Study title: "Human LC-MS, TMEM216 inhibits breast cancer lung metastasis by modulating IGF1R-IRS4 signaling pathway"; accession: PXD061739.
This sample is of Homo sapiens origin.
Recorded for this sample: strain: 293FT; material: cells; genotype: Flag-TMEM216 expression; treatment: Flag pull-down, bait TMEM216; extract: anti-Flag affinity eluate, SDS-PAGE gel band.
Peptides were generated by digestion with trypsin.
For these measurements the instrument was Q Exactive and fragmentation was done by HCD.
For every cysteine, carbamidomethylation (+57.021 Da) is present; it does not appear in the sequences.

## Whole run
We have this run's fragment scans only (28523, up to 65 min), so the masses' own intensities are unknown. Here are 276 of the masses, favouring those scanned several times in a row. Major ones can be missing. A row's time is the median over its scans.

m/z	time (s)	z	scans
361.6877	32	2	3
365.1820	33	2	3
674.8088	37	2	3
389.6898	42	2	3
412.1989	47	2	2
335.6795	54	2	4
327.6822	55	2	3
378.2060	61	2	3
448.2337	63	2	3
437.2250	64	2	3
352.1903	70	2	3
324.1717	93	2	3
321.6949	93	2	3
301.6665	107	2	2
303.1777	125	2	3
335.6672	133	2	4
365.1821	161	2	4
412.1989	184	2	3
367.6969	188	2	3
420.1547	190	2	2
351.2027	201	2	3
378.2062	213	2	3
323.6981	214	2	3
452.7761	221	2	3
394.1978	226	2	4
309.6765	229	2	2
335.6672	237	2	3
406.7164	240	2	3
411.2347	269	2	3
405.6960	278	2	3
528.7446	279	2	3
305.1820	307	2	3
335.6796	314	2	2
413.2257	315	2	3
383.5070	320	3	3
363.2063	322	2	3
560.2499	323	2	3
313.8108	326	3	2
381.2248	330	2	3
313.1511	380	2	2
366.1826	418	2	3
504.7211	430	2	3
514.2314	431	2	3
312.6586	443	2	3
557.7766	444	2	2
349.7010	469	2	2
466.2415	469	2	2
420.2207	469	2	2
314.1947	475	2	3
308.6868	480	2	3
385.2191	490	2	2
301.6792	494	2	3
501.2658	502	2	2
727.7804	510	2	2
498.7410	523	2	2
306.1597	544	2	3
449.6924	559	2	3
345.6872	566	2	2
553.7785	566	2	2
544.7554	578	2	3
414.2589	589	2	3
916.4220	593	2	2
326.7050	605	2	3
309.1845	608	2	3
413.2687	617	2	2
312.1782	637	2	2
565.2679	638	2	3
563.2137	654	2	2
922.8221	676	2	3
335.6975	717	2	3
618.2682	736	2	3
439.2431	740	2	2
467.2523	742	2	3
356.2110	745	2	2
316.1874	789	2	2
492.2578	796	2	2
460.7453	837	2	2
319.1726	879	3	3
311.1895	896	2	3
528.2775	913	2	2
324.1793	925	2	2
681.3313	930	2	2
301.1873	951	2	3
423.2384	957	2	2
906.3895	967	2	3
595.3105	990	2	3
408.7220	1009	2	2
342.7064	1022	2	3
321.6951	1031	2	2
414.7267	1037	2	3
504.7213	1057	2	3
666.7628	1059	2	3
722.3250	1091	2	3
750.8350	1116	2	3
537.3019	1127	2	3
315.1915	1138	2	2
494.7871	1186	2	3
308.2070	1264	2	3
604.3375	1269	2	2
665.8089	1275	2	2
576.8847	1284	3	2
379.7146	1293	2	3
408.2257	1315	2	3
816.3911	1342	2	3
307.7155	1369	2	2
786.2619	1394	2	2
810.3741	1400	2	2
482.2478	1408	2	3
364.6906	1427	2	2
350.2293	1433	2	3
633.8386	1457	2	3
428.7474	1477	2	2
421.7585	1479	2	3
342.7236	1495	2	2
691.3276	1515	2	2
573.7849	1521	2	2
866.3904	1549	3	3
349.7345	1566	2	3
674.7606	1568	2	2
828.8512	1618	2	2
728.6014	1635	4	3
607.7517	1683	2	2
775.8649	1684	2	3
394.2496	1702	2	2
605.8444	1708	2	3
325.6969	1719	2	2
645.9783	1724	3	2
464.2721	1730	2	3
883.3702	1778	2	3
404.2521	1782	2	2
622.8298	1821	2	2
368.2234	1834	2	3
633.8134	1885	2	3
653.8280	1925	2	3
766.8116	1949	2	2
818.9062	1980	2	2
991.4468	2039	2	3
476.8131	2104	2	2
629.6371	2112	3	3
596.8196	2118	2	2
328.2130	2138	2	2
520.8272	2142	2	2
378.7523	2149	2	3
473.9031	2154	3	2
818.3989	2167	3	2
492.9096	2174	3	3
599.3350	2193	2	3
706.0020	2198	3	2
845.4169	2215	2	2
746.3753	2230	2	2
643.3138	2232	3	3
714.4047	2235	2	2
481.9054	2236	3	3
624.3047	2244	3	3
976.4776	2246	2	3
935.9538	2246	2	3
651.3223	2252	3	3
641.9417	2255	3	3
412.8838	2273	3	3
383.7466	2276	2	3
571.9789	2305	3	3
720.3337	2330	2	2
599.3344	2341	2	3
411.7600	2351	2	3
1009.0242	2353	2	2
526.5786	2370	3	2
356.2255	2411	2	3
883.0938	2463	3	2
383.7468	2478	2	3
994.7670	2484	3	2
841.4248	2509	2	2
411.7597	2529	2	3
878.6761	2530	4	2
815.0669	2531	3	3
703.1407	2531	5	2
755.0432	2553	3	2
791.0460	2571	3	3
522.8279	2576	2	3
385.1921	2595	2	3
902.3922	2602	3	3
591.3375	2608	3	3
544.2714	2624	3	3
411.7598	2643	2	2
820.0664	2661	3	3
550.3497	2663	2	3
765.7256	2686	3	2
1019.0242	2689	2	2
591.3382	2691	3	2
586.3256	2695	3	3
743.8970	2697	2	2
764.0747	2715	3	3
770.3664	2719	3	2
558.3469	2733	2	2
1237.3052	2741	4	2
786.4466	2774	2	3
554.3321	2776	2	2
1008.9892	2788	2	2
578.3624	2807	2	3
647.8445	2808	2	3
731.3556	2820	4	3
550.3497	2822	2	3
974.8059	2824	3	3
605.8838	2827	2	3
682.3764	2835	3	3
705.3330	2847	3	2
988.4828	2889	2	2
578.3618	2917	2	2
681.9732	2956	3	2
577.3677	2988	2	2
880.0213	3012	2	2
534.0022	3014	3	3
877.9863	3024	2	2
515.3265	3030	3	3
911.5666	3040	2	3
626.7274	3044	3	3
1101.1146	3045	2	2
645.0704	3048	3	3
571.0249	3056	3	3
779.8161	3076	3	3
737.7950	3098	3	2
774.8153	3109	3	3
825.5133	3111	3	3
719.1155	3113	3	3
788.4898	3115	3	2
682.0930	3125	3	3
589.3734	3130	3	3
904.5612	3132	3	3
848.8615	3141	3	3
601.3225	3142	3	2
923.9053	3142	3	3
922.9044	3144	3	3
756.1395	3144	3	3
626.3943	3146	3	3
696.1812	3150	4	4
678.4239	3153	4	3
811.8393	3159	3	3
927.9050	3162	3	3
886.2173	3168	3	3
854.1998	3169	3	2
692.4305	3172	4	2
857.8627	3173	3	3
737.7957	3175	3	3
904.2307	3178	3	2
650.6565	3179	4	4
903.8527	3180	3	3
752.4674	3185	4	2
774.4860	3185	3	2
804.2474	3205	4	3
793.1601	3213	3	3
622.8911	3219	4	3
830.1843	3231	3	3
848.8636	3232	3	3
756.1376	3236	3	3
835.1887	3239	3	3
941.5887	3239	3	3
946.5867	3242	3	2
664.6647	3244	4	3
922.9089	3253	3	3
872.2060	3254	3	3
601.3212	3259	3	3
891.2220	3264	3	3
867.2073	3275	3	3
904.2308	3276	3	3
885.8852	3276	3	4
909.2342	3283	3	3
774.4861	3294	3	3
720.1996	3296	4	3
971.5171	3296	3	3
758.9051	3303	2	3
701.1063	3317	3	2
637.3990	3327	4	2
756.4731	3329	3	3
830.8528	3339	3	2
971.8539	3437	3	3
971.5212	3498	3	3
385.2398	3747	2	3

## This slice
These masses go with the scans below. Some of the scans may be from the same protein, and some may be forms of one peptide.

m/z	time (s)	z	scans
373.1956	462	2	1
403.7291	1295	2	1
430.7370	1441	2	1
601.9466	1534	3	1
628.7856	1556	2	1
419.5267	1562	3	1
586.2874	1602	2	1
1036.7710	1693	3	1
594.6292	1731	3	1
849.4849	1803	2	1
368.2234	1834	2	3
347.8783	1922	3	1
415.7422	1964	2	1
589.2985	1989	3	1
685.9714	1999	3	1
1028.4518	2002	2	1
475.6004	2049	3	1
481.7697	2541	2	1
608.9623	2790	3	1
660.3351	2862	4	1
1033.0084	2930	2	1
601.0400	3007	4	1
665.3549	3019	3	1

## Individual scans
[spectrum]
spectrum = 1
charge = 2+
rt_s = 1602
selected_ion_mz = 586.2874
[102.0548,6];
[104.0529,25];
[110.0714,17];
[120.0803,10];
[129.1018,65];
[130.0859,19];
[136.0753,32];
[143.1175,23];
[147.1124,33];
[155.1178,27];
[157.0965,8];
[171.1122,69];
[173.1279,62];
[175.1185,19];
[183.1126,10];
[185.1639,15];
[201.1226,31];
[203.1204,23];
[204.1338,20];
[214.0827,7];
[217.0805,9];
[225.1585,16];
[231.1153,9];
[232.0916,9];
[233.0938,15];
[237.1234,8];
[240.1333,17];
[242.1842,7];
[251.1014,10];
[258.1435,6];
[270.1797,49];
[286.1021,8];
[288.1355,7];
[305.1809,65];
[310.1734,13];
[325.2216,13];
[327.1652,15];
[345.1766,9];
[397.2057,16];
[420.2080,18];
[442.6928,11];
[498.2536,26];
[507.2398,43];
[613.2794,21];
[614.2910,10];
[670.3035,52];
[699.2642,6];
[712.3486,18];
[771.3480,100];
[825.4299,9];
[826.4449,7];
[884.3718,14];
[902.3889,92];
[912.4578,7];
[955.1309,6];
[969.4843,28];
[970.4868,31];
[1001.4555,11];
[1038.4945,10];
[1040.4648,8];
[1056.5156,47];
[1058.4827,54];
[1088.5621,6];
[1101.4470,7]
Peptide call: LGVMTYSDTGK [99%]
Source protein: ATP-dependent zinc metalloprotease YME1L1 (YME1L1, Q96TA2)
Peak identities:
ion	m/z
imm. M	104.0529
y1-H2O	129.1018
y1-NH3	130.0859
imm. Y	136.0753
a2	143.1175
y1	147.1124
internal GV	157.0965
b2	171.1122
internal VM-CO	203.1204
y2	204.1338
internal DT	217.0805
internal VM	231.1153
internal MT	233.0938
a3	242.1842
internal YS	251.1014
b3	270.1797
internal GVM	288.1355
y3	305.1809
y4	420.2080
y8-H2O(2+)	442.6928
y5	507.2398
y6	670.3035
y7	771.3480
y8-H2O	884.3718
y8	902.3889
y9	1001.4555
y10-H2O	1040.4648
y10	1058.4827

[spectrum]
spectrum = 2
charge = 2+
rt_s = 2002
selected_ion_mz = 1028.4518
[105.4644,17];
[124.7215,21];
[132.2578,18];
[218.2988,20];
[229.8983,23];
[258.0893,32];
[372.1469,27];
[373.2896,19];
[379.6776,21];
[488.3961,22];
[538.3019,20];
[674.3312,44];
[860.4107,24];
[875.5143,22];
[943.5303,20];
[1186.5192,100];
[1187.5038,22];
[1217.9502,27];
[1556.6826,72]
Peptide call: GGAEGQPCLPGGDWPACAQK [90%]
Source protein: Integrator complex assembly factor BRAT1 (BRAT1, Q6PJG6)
Peak identities:
ion	m/z
internal PC	258.0893
b5	372.1469
y6	674.3312
y7	860.4107
y11	1186.5192
y14	1556.6826

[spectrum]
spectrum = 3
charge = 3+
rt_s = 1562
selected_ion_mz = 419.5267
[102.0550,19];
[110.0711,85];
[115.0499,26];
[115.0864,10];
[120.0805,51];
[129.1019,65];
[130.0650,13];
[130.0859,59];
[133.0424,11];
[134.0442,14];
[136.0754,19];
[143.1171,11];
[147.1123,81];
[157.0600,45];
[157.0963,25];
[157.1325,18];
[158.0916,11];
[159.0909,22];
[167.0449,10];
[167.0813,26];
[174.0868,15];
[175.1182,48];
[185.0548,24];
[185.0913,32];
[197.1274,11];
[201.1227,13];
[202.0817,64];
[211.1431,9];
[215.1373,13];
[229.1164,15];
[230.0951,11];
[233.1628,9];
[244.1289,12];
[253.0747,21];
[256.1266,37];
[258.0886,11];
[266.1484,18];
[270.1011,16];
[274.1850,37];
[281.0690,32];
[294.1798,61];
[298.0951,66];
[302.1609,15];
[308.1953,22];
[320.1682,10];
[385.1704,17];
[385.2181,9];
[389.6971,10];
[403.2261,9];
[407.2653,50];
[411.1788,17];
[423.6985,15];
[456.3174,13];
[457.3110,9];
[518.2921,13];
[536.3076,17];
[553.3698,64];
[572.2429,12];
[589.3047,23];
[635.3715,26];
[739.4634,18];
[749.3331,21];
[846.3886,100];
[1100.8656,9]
Peptide call: LCHPCWEVR [99%]
Source protein: Integrator complex assembly factor BRAT1 (BRAT1, Q6PJG6)
Peak identities:
ion	m/z
imm. E	102.0550
imm. H	110.0711
imm. C(cam)	133.0424
y1-NH3	158.0916
imm. W	159.0909
y1	175.1182
y2	274.1850
y3-H2O	385.2181
y3	403.2261
b3	411.1788
y6(2+)	423.6985
y8(2+)	572.2429
y4	589.3047
y5	749.3331
y6	846.3886

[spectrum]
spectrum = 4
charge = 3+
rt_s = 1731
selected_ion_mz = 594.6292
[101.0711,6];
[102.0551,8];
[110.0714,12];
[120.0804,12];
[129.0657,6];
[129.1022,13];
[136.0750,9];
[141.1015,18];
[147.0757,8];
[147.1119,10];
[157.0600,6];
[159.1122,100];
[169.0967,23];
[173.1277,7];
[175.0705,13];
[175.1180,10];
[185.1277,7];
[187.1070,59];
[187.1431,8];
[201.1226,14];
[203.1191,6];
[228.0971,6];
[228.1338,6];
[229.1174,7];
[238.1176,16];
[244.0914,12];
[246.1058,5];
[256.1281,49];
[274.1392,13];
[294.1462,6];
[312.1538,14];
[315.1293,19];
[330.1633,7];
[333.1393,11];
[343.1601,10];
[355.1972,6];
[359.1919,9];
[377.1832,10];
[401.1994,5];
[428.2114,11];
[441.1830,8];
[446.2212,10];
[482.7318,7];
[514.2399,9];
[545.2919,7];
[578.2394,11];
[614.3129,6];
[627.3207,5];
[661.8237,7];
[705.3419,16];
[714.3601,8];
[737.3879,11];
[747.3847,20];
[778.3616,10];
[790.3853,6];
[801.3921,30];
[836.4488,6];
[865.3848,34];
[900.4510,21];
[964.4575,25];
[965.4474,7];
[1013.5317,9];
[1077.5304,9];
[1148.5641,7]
Peptide call: VSSVSSSALVSSLHM(+15.99)M(+15.99)K [99%]
Source protein: Coatomer subunit gamma-2 (COPG2, Q9UBF2)
Peak identities:
ion	m/z
imm. H	110.0714
y1-H2O	129.1022
internal SS-CO	147.0757
y1	147.1119
internal SS-H2O	157.0600
a2	159.1122
b2-H2O	169.0967
internal SL-CO	173.1277
internal SS	175.0705
internal AL	185.1277
b2	187.1070
internal SL	201.1226
internal SSA-H2O	228.0971
internal SSA	246.1058
b3-H2O	256.1281
b3	274.1392
y2	294.1462
internal SSSA	333.1393
b4-H2O	355.1972
internal SSAL	359.1919
y3-CH4SO	377.1832
y3	441.1830
y8(2+)	482.7318
y4-CH4SO	514.2399
y4	578.2394
y12(2+)	661.8237
b8	705.3419
y6-CH4SO	714.3601
y6	778.3616
y7-CH4SO	801.3921
y7	865.3848
y8	964.4575
y9	1077.5304
y10	1148.5641

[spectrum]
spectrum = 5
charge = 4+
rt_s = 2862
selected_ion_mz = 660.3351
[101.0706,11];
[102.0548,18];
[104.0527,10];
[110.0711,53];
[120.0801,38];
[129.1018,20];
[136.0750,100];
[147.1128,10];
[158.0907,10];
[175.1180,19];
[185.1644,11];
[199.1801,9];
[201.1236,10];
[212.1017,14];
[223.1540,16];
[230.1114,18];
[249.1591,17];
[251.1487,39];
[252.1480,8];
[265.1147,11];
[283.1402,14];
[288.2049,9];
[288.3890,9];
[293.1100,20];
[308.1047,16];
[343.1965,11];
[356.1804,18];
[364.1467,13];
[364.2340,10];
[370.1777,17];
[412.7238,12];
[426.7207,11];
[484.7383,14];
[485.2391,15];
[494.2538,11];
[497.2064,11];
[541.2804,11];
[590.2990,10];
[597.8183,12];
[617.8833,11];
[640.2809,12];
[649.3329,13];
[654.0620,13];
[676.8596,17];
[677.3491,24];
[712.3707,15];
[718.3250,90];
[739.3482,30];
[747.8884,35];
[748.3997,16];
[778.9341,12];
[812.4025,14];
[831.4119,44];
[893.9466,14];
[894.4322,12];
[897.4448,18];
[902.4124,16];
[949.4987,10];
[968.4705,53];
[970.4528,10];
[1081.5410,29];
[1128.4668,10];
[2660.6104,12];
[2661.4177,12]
Peptide call: NKHEMVIYEAASAIIHLPNCTAR [99%]
Source protein: Coatomer subunit gamma-2 (COPG2, Q9UBF2)
Peak identities:
ion	m/z
imm. E	102.0548
imm. M	104.0527
imm. H	110.0711
imm. Y	136.0750
y1-NH3	158.0907
y1	175.1180
internal PN	212.1017
internal IH-CO	223.1540
internal AAS	230.1114
internal IH	251.1487
internal YE-CO	265.1147
internal YE	293.1100
internal ASAI	343.1965
internal YEA	364.1467
internal IIH	364.2340
b6(2+)	370.1777
b7(2+)	426.7207
y8(2+)	484.7383
y8(2+)+i	485.2391
y9(2+)	541.2804
y10(2+)	597.8183
b5	640.2809
y12(2+)	676.8596
y13(2+)	712.3707
y6	718.3250
b6	739.3482
y14(2+)	747.8884
y15(2+)	812.4025
y7	831.4119
y16(2+)	893.9466
y8	968.4705
y9	1081.5410

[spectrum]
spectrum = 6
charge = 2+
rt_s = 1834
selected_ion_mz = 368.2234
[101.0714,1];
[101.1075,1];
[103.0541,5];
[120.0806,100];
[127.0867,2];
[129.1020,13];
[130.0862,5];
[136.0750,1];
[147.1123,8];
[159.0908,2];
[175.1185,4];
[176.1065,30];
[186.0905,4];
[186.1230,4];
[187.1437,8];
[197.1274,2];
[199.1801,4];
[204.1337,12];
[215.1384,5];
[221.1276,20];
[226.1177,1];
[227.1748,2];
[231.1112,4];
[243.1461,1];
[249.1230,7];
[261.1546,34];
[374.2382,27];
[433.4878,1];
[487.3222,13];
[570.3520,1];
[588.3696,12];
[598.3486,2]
Peptide call: FTILGGK [99%]
Source protein: ATP-dependent zinc metalloprotease YME1L1 (YME1L1, Q96TA2)
Peak identities:
ion	m/z
imm. K	101.1075
imm. F	120.0806
y1-H2O	129.1020
y1-NH3	130.0862
y1	147.1123
y2-H2O	186.1230
internal TI-CO	187.1437
internal TI-H2O	197.1274
internal IL-CO	199.1801
y2	204.1337
internal TI	215.1384
a2	221.1276
internal IL	227.1748
b2-H2O	231.1112
y3-H2O	243.1461
b2	249.1230
y3	261.1546
y4	374.2382
y5	487.3222
y6	588.3696

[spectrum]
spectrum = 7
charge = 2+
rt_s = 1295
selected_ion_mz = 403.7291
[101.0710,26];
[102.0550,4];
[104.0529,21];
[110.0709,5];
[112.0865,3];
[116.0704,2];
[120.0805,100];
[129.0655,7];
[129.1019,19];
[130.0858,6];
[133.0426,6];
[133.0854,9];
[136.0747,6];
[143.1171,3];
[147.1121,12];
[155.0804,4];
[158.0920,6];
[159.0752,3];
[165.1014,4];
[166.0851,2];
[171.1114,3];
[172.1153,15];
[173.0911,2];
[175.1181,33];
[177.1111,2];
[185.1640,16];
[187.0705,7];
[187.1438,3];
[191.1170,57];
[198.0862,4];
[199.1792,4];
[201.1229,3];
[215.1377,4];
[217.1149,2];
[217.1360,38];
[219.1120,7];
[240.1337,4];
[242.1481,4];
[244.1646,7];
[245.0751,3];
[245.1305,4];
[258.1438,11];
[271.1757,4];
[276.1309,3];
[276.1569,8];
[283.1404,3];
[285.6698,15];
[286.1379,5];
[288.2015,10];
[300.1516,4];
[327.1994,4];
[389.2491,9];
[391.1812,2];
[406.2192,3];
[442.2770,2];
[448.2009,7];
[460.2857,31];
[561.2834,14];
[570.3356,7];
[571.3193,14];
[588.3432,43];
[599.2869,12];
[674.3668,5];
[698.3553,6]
Peptide call: AFQATLR [98%]
Source protein: Integrator complex assembly factor BRAT1 (BRAT1, Q6PJG6)
Peak identities:
ion	m/z
imm. Q	101.0710
imm. R-NH3	112.0865
imm. F	120.0805
internal AT-H2O	155.0804
y1-NH3	158.0920
internal AT	173.0911
y1	175.1181
internal TL-CO	187.1438
a2	191.1170
internal TL	215.1377
b2	219.1120
y2-NH3	271.1757
internal FQ	276.1309
y5-H2O(2+)	285.6698
y2	288.2015
y3	389.2491
y4-H2O	442.2770
y4	460.2857
y5-H2O	570.3356
y5-NH3	571.3193
y5	588.3432

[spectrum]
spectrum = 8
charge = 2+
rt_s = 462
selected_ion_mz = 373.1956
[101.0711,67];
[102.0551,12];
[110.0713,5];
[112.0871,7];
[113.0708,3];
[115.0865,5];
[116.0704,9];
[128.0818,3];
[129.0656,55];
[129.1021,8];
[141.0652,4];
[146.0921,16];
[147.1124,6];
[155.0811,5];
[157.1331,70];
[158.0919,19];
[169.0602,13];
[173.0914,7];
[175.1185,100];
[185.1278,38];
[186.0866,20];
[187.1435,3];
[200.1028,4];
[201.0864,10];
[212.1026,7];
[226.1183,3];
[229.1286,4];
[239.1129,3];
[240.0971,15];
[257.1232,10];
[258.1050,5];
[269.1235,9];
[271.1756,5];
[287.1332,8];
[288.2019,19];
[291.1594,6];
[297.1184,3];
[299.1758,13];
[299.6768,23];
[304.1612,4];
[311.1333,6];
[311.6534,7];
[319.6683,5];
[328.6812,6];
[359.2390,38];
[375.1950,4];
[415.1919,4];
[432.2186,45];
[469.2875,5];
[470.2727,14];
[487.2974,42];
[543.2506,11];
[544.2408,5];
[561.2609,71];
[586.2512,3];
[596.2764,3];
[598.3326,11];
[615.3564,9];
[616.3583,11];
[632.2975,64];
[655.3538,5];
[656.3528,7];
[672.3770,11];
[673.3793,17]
Peptide call: LAEGAER [99%]
Source protein: Coatomer subunit beta' (COPB2, P35606)
Peak identities:
ion	m/z
imm. E	102.0551
imm. R-NH3	112.0871
a2	157.1331
y1-NH3	158.0919
internal AE-CO	173.0914
y1	175.1185
b2	185.1278
internal AE	201.0864
internal AEG-H2O	240.0971
internal AEG	258.1050
y2-NH3	287.1332
y2	304.1612
y3	375.1950
y4-NH3	415.1919
y4	432.2186
y5-H2O	543.2506
y5	561.2609
y6	632.2975
Probably mixed in: AGQQALR (2+, m/z 372.21): b2 129.0656, b3 257.1232, y2 288.2019, y3 359.2390, y4 487.2974, y5 615.3564, y6 672.3770

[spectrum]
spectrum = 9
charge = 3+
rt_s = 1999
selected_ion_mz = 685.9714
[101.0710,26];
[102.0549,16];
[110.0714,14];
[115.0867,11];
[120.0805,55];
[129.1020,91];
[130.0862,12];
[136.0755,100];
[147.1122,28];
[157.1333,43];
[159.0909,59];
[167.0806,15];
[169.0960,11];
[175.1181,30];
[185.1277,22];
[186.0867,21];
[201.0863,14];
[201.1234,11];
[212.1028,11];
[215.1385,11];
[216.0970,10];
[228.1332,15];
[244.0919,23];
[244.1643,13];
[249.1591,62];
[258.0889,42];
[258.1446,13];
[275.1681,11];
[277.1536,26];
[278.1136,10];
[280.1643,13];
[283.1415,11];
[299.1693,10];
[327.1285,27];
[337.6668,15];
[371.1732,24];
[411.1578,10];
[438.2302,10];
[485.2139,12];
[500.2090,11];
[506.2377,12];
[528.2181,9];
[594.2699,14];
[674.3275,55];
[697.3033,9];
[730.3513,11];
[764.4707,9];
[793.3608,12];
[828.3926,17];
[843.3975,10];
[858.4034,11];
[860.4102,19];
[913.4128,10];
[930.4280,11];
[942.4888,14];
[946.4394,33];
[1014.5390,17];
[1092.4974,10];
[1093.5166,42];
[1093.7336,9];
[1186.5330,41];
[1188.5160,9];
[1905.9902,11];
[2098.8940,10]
The same neutral mass as scan 2, at another charge and at about the same time. Shared peaks include scan 2's y6, y7 and y11.
Peptide call: GGAEGQPCLPGGDWPACAQK [90%]
Source protein: Integrator complex assembly factor BRAT1 (BRAT1, Q6PJG6)
Peak identities:
ion	m/z
imm. Q	101.0710
imm. E	102.0549
y1-H2O	129.1020
y1-NH3	130.0862
y1	147.1122
imm. W	159.0909
b3	186.0867
internal PGG	212.1028
y2-NH3	258.1446
y2	275.1681
internal GQP	283.1415
internal PGGD	327.1285
y6(2+)	337.6668
internal PCL	371.1732
b6	500.2090
y4	506.2377
internal PACAQ	528.2181
y6	674.3275
y7	860.4102
y11	1186.5330

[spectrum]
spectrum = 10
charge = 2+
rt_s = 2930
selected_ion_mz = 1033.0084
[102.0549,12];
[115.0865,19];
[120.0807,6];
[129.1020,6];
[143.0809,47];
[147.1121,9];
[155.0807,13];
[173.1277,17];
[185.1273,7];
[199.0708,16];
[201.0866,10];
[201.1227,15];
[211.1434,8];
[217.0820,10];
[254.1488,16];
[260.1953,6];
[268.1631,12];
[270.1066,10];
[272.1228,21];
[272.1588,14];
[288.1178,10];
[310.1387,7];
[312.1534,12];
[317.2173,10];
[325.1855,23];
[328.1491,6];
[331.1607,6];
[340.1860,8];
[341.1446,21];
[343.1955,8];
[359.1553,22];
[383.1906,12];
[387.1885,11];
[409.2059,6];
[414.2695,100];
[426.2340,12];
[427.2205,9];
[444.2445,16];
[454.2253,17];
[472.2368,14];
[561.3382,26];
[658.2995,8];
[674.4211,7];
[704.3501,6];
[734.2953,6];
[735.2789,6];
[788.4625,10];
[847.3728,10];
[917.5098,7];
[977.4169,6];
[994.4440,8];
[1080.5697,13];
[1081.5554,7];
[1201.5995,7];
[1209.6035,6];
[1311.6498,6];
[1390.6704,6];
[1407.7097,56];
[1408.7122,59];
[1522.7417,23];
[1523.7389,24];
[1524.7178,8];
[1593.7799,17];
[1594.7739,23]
Peptide call: AAESLADPTEYENLFPGLK [99%]
Source protein: Coatomer subunit beta' (COPB2, P35606)
Peak identities:
ion	m/z
imm. E	102.0549
a2	115.0865
imm. F	120.0807
y1-H2O	129.1020
b2	143.0809
y1	147.1121
internal PG	155.0807
internal SL-CO	173.1277
internal LA	185.1273
internal ES-H2O	199.0708
internal AE	201.0866
internal SL	201.1227
internal ES	217.0820
internal SLA-H2O	254.1488
y2	260.1953
internal PGL	268.1631
internal AES-H2O	270.1066
b3	272.1228
internal SLA	272.1588
internal AES	288.1178
internal PTE-H2O	310.1387
y3	317.2173
internal PTE	328.1491
a4	331.1607
b4-H2O	341.1446
b4	359.1553
internal SLAD	387.1885
y4	414.2695
a5	444.2445
b5-H2O	454.2253
b5	472.2368
y5	561.3382
b7	658.2995
y6	674.4211
y12(2+)	704.3501
internal PTEYEN	734.2953
y7	788.4625
y8	917.5098
y9	1080.5697
y10	1209.6035
y12-NH3	1390.6704
y12	1407.7097
y12+i	1408.7122
y13	1522.7417
y13+i	1523.7389
y14	1593.7799
y14+i	1594.7739

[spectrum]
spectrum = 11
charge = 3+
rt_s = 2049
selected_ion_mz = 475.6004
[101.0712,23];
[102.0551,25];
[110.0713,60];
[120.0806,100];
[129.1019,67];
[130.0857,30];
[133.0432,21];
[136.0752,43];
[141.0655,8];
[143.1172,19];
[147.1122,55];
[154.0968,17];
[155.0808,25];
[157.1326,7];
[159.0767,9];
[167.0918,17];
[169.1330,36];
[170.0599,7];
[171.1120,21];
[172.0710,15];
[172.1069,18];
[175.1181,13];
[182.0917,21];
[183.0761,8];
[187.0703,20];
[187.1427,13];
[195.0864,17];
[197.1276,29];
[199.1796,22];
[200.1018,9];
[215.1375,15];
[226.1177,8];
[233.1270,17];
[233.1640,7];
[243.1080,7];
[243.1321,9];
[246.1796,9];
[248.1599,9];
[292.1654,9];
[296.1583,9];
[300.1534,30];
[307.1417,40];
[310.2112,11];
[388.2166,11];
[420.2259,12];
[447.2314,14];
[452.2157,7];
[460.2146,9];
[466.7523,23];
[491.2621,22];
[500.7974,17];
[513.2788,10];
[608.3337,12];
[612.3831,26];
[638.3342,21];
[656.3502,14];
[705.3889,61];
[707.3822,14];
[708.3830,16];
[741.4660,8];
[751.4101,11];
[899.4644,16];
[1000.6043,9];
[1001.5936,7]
Peptide call: LGELLGHPSFQVK [99%]
Source protein: Nucleolar complex protein 4 homolog (NOC4L, Q9BVI4)
Peak identities:
ion	m/z
imm. Q	101.0712
imm. E	102.0551
imm. H	110.0713
imm. F	120.0806
y1-H2O	129.1019
y1-NH3	130.0857
a2	143.1172
y1	147.1122
b2	171.1120
y2	246.1796
y5-NH3(2+)	296.1583
b3	300.1534
internal PSFQ	460.2146
y5	608.3337
y12(2+)	656.3502
y6	705.3889
y8	899.4644

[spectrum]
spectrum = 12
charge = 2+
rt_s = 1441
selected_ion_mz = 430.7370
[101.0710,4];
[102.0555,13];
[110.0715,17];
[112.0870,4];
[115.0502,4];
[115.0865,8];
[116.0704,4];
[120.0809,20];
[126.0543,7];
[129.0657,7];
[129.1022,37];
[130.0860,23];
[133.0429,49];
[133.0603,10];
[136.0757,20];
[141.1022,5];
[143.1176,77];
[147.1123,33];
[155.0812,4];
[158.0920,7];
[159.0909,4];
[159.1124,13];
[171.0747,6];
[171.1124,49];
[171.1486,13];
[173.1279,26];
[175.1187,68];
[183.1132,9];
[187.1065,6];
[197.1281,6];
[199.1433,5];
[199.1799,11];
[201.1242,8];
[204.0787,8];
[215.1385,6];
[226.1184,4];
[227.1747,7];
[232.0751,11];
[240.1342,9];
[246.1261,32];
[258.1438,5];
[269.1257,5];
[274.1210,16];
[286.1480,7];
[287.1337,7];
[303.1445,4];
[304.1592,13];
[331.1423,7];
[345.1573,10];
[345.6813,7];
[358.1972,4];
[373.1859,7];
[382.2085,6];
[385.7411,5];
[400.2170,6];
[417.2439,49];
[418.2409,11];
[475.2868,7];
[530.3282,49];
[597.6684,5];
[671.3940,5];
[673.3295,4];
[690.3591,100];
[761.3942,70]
Peptide call: VACLLER [99%]
Source protein: Integrator complex assembly factor BRAT1 (BRAT1, Q6PJG6)
Peak identities:
ion	m/z
imm. E	102.0555
imm. R-NH3	112.0870
imm. C(cam)	133.0429
a2	143.1176
y1-NH3	158.0920
b2	171.1124
y1	175.1187
internal LL-CO	199.1799
internal AC-CO	204.0787
internal LL	227.1747
internal AC	232.0751
internal CL-CO	246.1261
internal CL	274.1210
y2-H2O	286.1480
y2-NH3	287.1337
a3	303.1445
y2	304.1592
b3	331.1423
internal ACL	345.1573
y5(2+)	345.6813
y3-NH3	400.2170
y3	417.2439
y4	530.3282
y5-NH3	673.3295
y5	690.3591
y6	761.3942

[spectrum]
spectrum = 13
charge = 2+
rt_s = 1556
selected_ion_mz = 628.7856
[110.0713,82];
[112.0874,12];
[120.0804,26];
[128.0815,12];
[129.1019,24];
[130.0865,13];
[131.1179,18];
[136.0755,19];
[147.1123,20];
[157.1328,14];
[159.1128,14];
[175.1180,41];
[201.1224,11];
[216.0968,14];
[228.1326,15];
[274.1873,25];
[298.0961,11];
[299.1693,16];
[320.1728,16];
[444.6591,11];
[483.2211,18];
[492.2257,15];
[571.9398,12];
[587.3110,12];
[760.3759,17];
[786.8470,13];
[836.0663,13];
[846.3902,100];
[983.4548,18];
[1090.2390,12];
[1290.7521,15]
Same neutral mass as scan 3, in a different charge state and at about the same time. Recurring here: scan 3's y1, y2 and y6.
Peptide call: LCHPCWEVR [95%]
Source protein: Integrator complex assembly factor BRAT1 (BRAT1, Q6PJG6)
Peak identities:
ion	m/z
imm. H	110.0713
imm. R-NH3	112.0874
y1	175.1180
y2	274.1873
internal CH	298.0961
y7-H2O(2+)	483.2211
y7(2+)	492.2257
y6	846.3902
y7	983.4548

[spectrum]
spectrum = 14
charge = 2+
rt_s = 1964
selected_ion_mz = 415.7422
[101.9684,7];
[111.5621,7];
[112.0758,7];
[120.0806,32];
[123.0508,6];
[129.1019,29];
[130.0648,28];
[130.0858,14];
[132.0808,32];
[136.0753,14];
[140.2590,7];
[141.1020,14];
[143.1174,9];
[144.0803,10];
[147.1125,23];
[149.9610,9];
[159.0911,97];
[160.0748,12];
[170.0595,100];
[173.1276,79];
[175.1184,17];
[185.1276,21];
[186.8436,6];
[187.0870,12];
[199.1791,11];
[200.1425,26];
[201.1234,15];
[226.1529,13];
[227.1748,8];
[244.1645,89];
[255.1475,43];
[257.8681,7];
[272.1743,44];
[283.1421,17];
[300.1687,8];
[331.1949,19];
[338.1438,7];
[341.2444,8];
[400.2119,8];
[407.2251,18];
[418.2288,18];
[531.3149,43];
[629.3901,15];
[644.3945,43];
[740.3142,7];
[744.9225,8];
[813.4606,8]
Peptide call: WLLSSPK [99%]
Source protein: Integrator complex assembly factor BRAT1 (BRAT1, Q6PJG6)
Peak identities:
ion	m/z
y1-H2O	129.1019
y1-NH3	130.0858
y1	147.1125
imm. W	159.0911
y2-H2O	226.1529
y2	244.1645
a2	272.1743
b2	300.1687
y3	331.1949
y4-H2O	400.2119
precursor-NH3(2+)	407.2251
y4	418.2288
y5	531.3149
y6	644.3945

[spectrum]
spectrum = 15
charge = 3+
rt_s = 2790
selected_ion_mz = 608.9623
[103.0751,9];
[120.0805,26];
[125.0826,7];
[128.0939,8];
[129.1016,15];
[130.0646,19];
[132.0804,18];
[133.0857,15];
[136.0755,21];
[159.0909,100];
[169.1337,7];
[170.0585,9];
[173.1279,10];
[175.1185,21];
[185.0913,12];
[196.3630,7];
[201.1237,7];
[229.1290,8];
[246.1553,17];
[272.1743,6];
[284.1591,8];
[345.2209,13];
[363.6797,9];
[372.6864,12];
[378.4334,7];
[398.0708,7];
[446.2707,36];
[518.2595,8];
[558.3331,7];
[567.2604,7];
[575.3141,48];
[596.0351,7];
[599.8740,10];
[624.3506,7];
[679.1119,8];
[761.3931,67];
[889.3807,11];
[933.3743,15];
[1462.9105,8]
Peptide call: SPVFSSSDGSLWETVAR [99%]
Source protein: Integrator complex assembly factor BRAT1 (BRAT1, Q6PJG6)
Peak identities:
ion	m/z
imm. F	120.0805
imm. W	159.0909
internal SL-CO	173.1279
y1	175.1185
b2	185.0913
internal SL	201.1237
y2-NH3	229.1290
y2	246.1553
b3	284.1591
y3	345.2209
y6-NH3(2+)	372.6864
y4	446.2707
b5	518.2595
y5	575.3141
y6	761.3931

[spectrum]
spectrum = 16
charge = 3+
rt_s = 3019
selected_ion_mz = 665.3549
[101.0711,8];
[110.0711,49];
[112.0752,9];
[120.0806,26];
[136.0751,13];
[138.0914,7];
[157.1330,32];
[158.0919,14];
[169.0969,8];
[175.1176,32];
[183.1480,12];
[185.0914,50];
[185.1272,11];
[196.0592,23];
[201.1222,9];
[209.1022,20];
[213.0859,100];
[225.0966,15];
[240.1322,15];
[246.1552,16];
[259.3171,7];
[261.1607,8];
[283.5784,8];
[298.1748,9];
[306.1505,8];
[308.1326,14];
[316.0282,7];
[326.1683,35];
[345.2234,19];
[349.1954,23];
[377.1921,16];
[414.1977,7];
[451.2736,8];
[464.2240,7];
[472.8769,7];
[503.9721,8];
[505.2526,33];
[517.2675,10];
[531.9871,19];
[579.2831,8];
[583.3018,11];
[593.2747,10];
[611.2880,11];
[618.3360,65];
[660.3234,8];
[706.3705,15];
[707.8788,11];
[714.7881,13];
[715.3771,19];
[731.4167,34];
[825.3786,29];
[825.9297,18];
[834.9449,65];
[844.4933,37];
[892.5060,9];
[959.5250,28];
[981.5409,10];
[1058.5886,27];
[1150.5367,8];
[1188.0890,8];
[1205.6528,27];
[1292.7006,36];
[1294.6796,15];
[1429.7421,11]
Peptide call: DPIPAAHSFVDLLLCVAR [99%]
Source protein: Integrator complex assembly factor BRAT1 (BRAT1, Q6PJG6)
Peak identities:
ion	m/z
imm. H	110.0711
imm. F	120.0806
y1-NH3	158.0919
internal PA	169.0969
y1	175.1176
a2	185.0914
internal AH	209.1022
b2	213.0859
internal HS	225.0966
internal PAA	240.1322
y2	246.1552
a3	298.1748
b3	326.1683
y3	345.2234
internal PAAH	377.1921
internal PAAHS	464.2240
y4	505.2526
internal PAAHSF	611.2880
y5	618.3360
y12-H2O(2+)	706.3705
y12(2+)	715.3771
y6	731.4167
y15-H2O(2+)	825.9297
y15(2+)	834.9449
y7	844.4933
y8	959.5250
y9	1058.5886
b11	1150.5367
y10	1205.6528
y11	1292.7006
y12	1429.7421

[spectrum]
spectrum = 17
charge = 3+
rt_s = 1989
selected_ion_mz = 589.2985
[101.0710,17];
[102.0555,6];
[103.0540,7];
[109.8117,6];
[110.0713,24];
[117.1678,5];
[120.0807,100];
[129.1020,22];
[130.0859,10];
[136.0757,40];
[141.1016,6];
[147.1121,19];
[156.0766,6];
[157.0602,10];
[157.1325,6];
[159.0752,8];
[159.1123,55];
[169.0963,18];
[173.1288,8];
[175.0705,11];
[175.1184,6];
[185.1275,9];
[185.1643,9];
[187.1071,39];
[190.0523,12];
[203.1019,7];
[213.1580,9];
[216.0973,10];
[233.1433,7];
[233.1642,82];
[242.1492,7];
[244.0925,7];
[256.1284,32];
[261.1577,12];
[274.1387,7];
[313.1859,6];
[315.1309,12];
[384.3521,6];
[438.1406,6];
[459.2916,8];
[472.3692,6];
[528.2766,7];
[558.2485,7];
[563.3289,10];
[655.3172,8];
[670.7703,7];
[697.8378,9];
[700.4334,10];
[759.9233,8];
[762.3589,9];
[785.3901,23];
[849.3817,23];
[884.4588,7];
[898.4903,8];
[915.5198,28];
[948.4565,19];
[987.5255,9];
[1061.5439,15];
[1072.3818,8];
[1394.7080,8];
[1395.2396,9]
Relative to scan 4, the neutral mass is about 15.99 Da lighter. Shared peaks include that scan's b2, b3 and y1. Shifted by that mass: scan 4's y6 to 762.3589, y8 to 948.4565, y9 to 1061.5439.
Peptide call: VSSVSSSALVSSLHM(+15.99)MK [50%]; else VSSVSSSALVSSLHMM(+15.99)K [35%]
These differ only in where the modification sits.
Source protein: Coatomer subunit gamma-2 (COPG2, Q9UBF2)
Peak identities (top candidate):
ion	m/z
imm. H	110.0713
y1-H2O	129.1020
y1-NH3	130.0859
y1	147.1121
a2	159.1123
b2-H2O	169.0963
b2	187.1071
b3-H2O	256.1284
b3	274.1387
y6	762.3589
y7-CH4SO	785.3901
y8-CH4SO	884.4588
y8	948.4565
y9	1061.5439

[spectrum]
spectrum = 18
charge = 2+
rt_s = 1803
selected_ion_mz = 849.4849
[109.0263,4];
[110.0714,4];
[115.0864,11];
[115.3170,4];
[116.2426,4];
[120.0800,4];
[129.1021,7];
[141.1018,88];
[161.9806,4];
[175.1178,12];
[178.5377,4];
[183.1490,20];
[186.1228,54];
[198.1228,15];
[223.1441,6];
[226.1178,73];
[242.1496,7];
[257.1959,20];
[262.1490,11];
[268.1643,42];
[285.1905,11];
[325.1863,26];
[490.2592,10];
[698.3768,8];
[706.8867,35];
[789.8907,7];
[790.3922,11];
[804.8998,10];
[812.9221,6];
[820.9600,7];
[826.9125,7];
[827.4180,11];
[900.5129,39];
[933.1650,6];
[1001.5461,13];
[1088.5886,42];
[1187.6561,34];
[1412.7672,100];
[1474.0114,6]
Peptide call: none found

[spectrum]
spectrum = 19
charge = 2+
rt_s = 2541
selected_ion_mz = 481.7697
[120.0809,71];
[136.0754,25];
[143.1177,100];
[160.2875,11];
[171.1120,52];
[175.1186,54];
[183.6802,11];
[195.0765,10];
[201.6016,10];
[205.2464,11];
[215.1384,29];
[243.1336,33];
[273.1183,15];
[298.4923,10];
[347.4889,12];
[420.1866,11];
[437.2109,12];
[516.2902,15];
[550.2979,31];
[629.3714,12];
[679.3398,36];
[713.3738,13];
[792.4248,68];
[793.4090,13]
Peptide call: AVLELFDR [99%]
Source protein: DDB1- and CUL4-associated factor 1 (DCAF1, Q9Y4B6)
Peak identities:
ion	m/z
imm. F	120.0809
a2	143.1177
b2	171.1120
y1	175.1186
internal LE-CO	215.1384
internal LE	243.1336
y2-NH3	273.1183
y3-NH3	420.1866
y3	437.2109
y4	550.2979
y5	679.3398
y6	792.4248

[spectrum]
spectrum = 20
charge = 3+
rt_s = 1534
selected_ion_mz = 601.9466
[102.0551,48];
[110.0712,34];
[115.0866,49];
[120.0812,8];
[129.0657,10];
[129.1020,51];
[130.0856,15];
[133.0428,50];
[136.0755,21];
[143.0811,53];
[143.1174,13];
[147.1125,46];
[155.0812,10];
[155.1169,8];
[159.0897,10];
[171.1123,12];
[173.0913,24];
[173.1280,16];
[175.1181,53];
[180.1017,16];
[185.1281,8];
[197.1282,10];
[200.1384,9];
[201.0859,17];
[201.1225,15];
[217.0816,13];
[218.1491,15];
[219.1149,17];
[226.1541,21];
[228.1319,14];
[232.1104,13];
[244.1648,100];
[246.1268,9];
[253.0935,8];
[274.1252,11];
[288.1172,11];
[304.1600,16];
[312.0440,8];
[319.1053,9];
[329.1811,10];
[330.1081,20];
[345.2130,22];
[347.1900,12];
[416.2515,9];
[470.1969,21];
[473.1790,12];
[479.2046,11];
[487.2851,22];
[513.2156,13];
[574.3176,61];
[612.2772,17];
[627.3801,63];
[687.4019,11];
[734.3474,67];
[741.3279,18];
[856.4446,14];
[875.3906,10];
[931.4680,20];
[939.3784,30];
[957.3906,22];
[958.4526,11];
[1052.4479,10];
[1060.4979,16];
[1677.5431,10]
Peptide call: IM(+15.99)DHVEESLCSAATPK [99%]
Source protein: Integrator complex assembly factor BRAT1 (BRAT1, Q6PJG6)
Peak identities:
ion	m/z
imm. E	102.0551
imm. H	110.0712
y1-H2O	129.1020
y1-NH3	130.0856
imm. C(cam)	133.0428
y1	147.1125
b2-CH4SO	197.1282
y2-H2O	226.1541
y2	244.1648
internal CSA	319.1053
y3	345.2130
y4	416.2515
b8-H2O(2+)	470.1969
b8(2+)	479.2046
y5	487.2851
b4	513.2156
y6	574.3176
b5	612.2772
y7	734.3474
b6	741.3279
b8-H2O	939.3784
b8	957.3906

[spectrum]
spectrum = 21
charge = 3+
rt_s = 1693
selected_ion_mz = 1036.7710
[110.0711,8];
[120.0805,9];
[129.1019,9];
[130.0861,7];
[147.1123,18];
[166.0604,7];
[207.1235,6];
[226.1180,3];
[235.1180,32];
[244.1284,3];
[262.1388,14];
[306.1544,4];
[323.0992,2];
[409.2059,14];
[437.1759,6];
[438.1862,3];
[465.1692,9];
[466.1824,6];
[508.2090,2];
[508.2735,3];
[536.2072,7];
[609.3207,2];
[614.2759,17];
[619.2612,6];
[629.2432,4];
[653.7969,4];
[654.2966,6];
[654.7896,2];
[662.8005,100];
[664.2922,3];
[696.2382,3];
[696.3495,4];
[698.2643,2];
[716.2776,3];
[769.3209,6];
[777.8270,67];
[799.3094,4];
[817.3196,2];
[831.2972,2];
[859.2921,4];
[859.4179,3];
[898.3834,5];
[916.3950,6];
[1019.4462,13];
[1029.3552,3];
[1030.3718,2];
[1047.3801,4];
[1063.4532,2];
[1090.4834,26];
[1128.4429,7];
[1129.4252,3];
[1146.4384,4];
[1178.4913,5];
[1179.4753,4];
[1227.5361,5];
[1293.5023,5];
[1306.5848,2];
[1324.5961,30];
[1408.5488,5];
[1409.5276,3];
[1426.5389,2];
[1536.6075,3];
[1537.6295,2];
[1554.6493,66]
Peptide call: no confident match

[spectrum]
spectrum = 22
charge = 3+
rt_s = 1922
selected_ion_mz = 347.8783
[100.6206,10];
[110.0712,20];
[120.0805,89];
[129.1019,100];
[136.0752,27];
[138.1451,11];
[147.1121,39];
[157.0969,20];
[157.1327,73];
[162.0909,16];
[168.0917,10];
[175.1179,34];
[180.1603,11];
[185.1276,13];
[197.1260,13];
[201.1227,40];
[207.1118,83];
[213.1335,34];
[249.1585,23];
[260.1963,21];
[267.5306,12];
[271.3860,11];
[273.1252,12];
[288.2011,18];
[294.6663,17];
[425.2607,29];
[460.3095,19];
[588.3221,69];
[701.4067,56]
Peptide call: ALGVLYHLR [99%]
Source protein: Coatomer subunit gamma-2 (COPG2, Q9UBF2)
Peak identities:
ion	m/z
imm. H	110.0712
internal GV-CO	129.1019
imm. Y	136.0752
internal GV	157.0969
a2	157.1327
y1	175.1179
b2	185.1276
y3(2+)	213.1335
y2	288.2011
y4(2+)	294.6663
y3	425.2607
y4	588.3221
y5	701.4067

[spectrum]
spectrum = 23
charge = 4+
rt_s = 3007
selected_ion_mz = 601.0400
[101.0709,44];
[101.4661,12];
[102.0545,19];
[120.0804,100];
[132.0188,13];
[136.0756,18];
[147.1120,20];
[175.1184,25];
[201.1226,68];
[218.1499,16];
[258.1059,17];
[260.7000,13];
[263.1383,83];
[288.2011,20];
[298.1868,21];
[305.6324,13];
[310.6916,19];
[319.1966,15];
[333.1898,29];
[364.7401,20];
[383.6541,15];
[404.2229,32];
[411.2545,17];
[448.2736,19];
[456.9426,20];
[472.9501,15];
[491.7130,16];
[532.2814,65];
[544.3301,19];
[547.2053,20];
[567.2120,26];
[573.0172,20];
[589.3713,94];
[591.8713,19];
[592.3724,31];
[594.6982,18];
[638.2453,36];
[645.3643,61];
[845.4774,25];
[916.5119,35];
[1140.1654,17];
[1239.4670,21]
Peptide call: DGHADAAQDTEQFVATVLQAASR [99%]
Source protein: Integrator complex assembly factor BRAT1 (BRAT1, Q6PJG6)
Peak identities:
ion	m/z
imm. Q	101.0709
imm. E	102.0545
imm. F	120.0804
y1	175.1184
internal TV	201.1226
internal EQ	258.1059
y3	333.1898
b8(2+)	383.6541
y4	404.2229
y5	532.2814
b11-H2O(2+)	547.2053
b6	567.2120
b7	638.2453
y6	645.3643
y8	845.4774
y9	916.5119
b12	1239.4670

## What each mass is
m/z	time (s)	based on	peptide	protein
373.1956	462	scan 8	LAEGAER	COPB2
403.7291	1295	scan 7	AFQATLR	BRAT1
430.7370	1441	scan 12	VACLLER	BRAT1
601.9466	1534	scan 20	IM(+15.99)DHVEESLCSAATPK	BRAT1
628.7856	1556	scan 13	LCHPCWEVR	BRAT1
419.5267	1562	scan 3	LCHPCWEVR	BRAT1
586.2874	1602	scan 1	LGVMTYSDTGK	YME1L1
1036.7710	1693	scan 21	not assigned	-
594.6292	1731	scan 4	VSSVSSSALVSSLHM(+15.99)M(+15.99)K	COPG2
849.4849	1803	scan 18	not assigned	-
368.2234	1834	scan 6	FTILGGK	YME1L1
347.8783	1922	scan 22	ALGVLYHLR	COPG2
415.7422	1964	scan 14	WLLSSPK	BRAT1
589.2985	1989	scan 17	VSSVSSSALVSSLHM(+15.99)MK (site uncertain)	COPG2
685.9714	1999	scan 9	GGAEGQPCLPGGDWPACAQK	BRAT1
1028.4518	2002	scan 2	GGAEGQPCLPGGDWPACAQK	BRAT1
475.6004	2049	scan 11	LGELLGHPSFQVK	NOC4L
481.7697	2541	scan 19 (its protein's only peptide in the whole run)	AVLELFDR	DCAF1 (rests on one peptide)
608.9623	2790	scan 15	SPVFSSSDGSLWETVAR	BRAT1
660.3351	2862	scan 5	NKHEMVIYEAASAIIHLPNCTAR	COPG2
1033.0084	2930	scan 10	AAESLADPTEYENLFPGLK	COPB2
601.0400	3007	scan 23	DGHADAAQDTEQFVATVLQAASR	BRAT1
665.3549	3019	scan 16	DPIPAAHSFVDLLLCVAR	BRAT1

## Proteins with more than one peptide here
- Scans 1 and 6: 2 peptides of ATP-dependent zinc metalloprotease YME1L1 (YME1L1, Q96TA2). These scans cover residues 364-370 and 698-708 of its 773 residues.
- Scans 2, 3, 7, 9, 12, 13, 14, 15, 16, 20 and 23: 9 peptides of Integrator complex assembly factor BRAT1 (BRAT1, Q6PJG6). These scans cover residues 178-213, 244-285, 470-483, 509-517 and 622-644 of its 821 residues.
- Scans 4, 5, 17 and 22: 3 peptides of Coatomer subunit gamma-2 (COPG2, Q9UBF2). These scans cover residues 152-168, 196-204 and 261-283 of its 871 residues.
- Scans 8 and 10: 2 peptides of Coatomer subunit beta' (COPB2, P35606). These scans cover residues 715-721 and 784-802 of its 906 residues.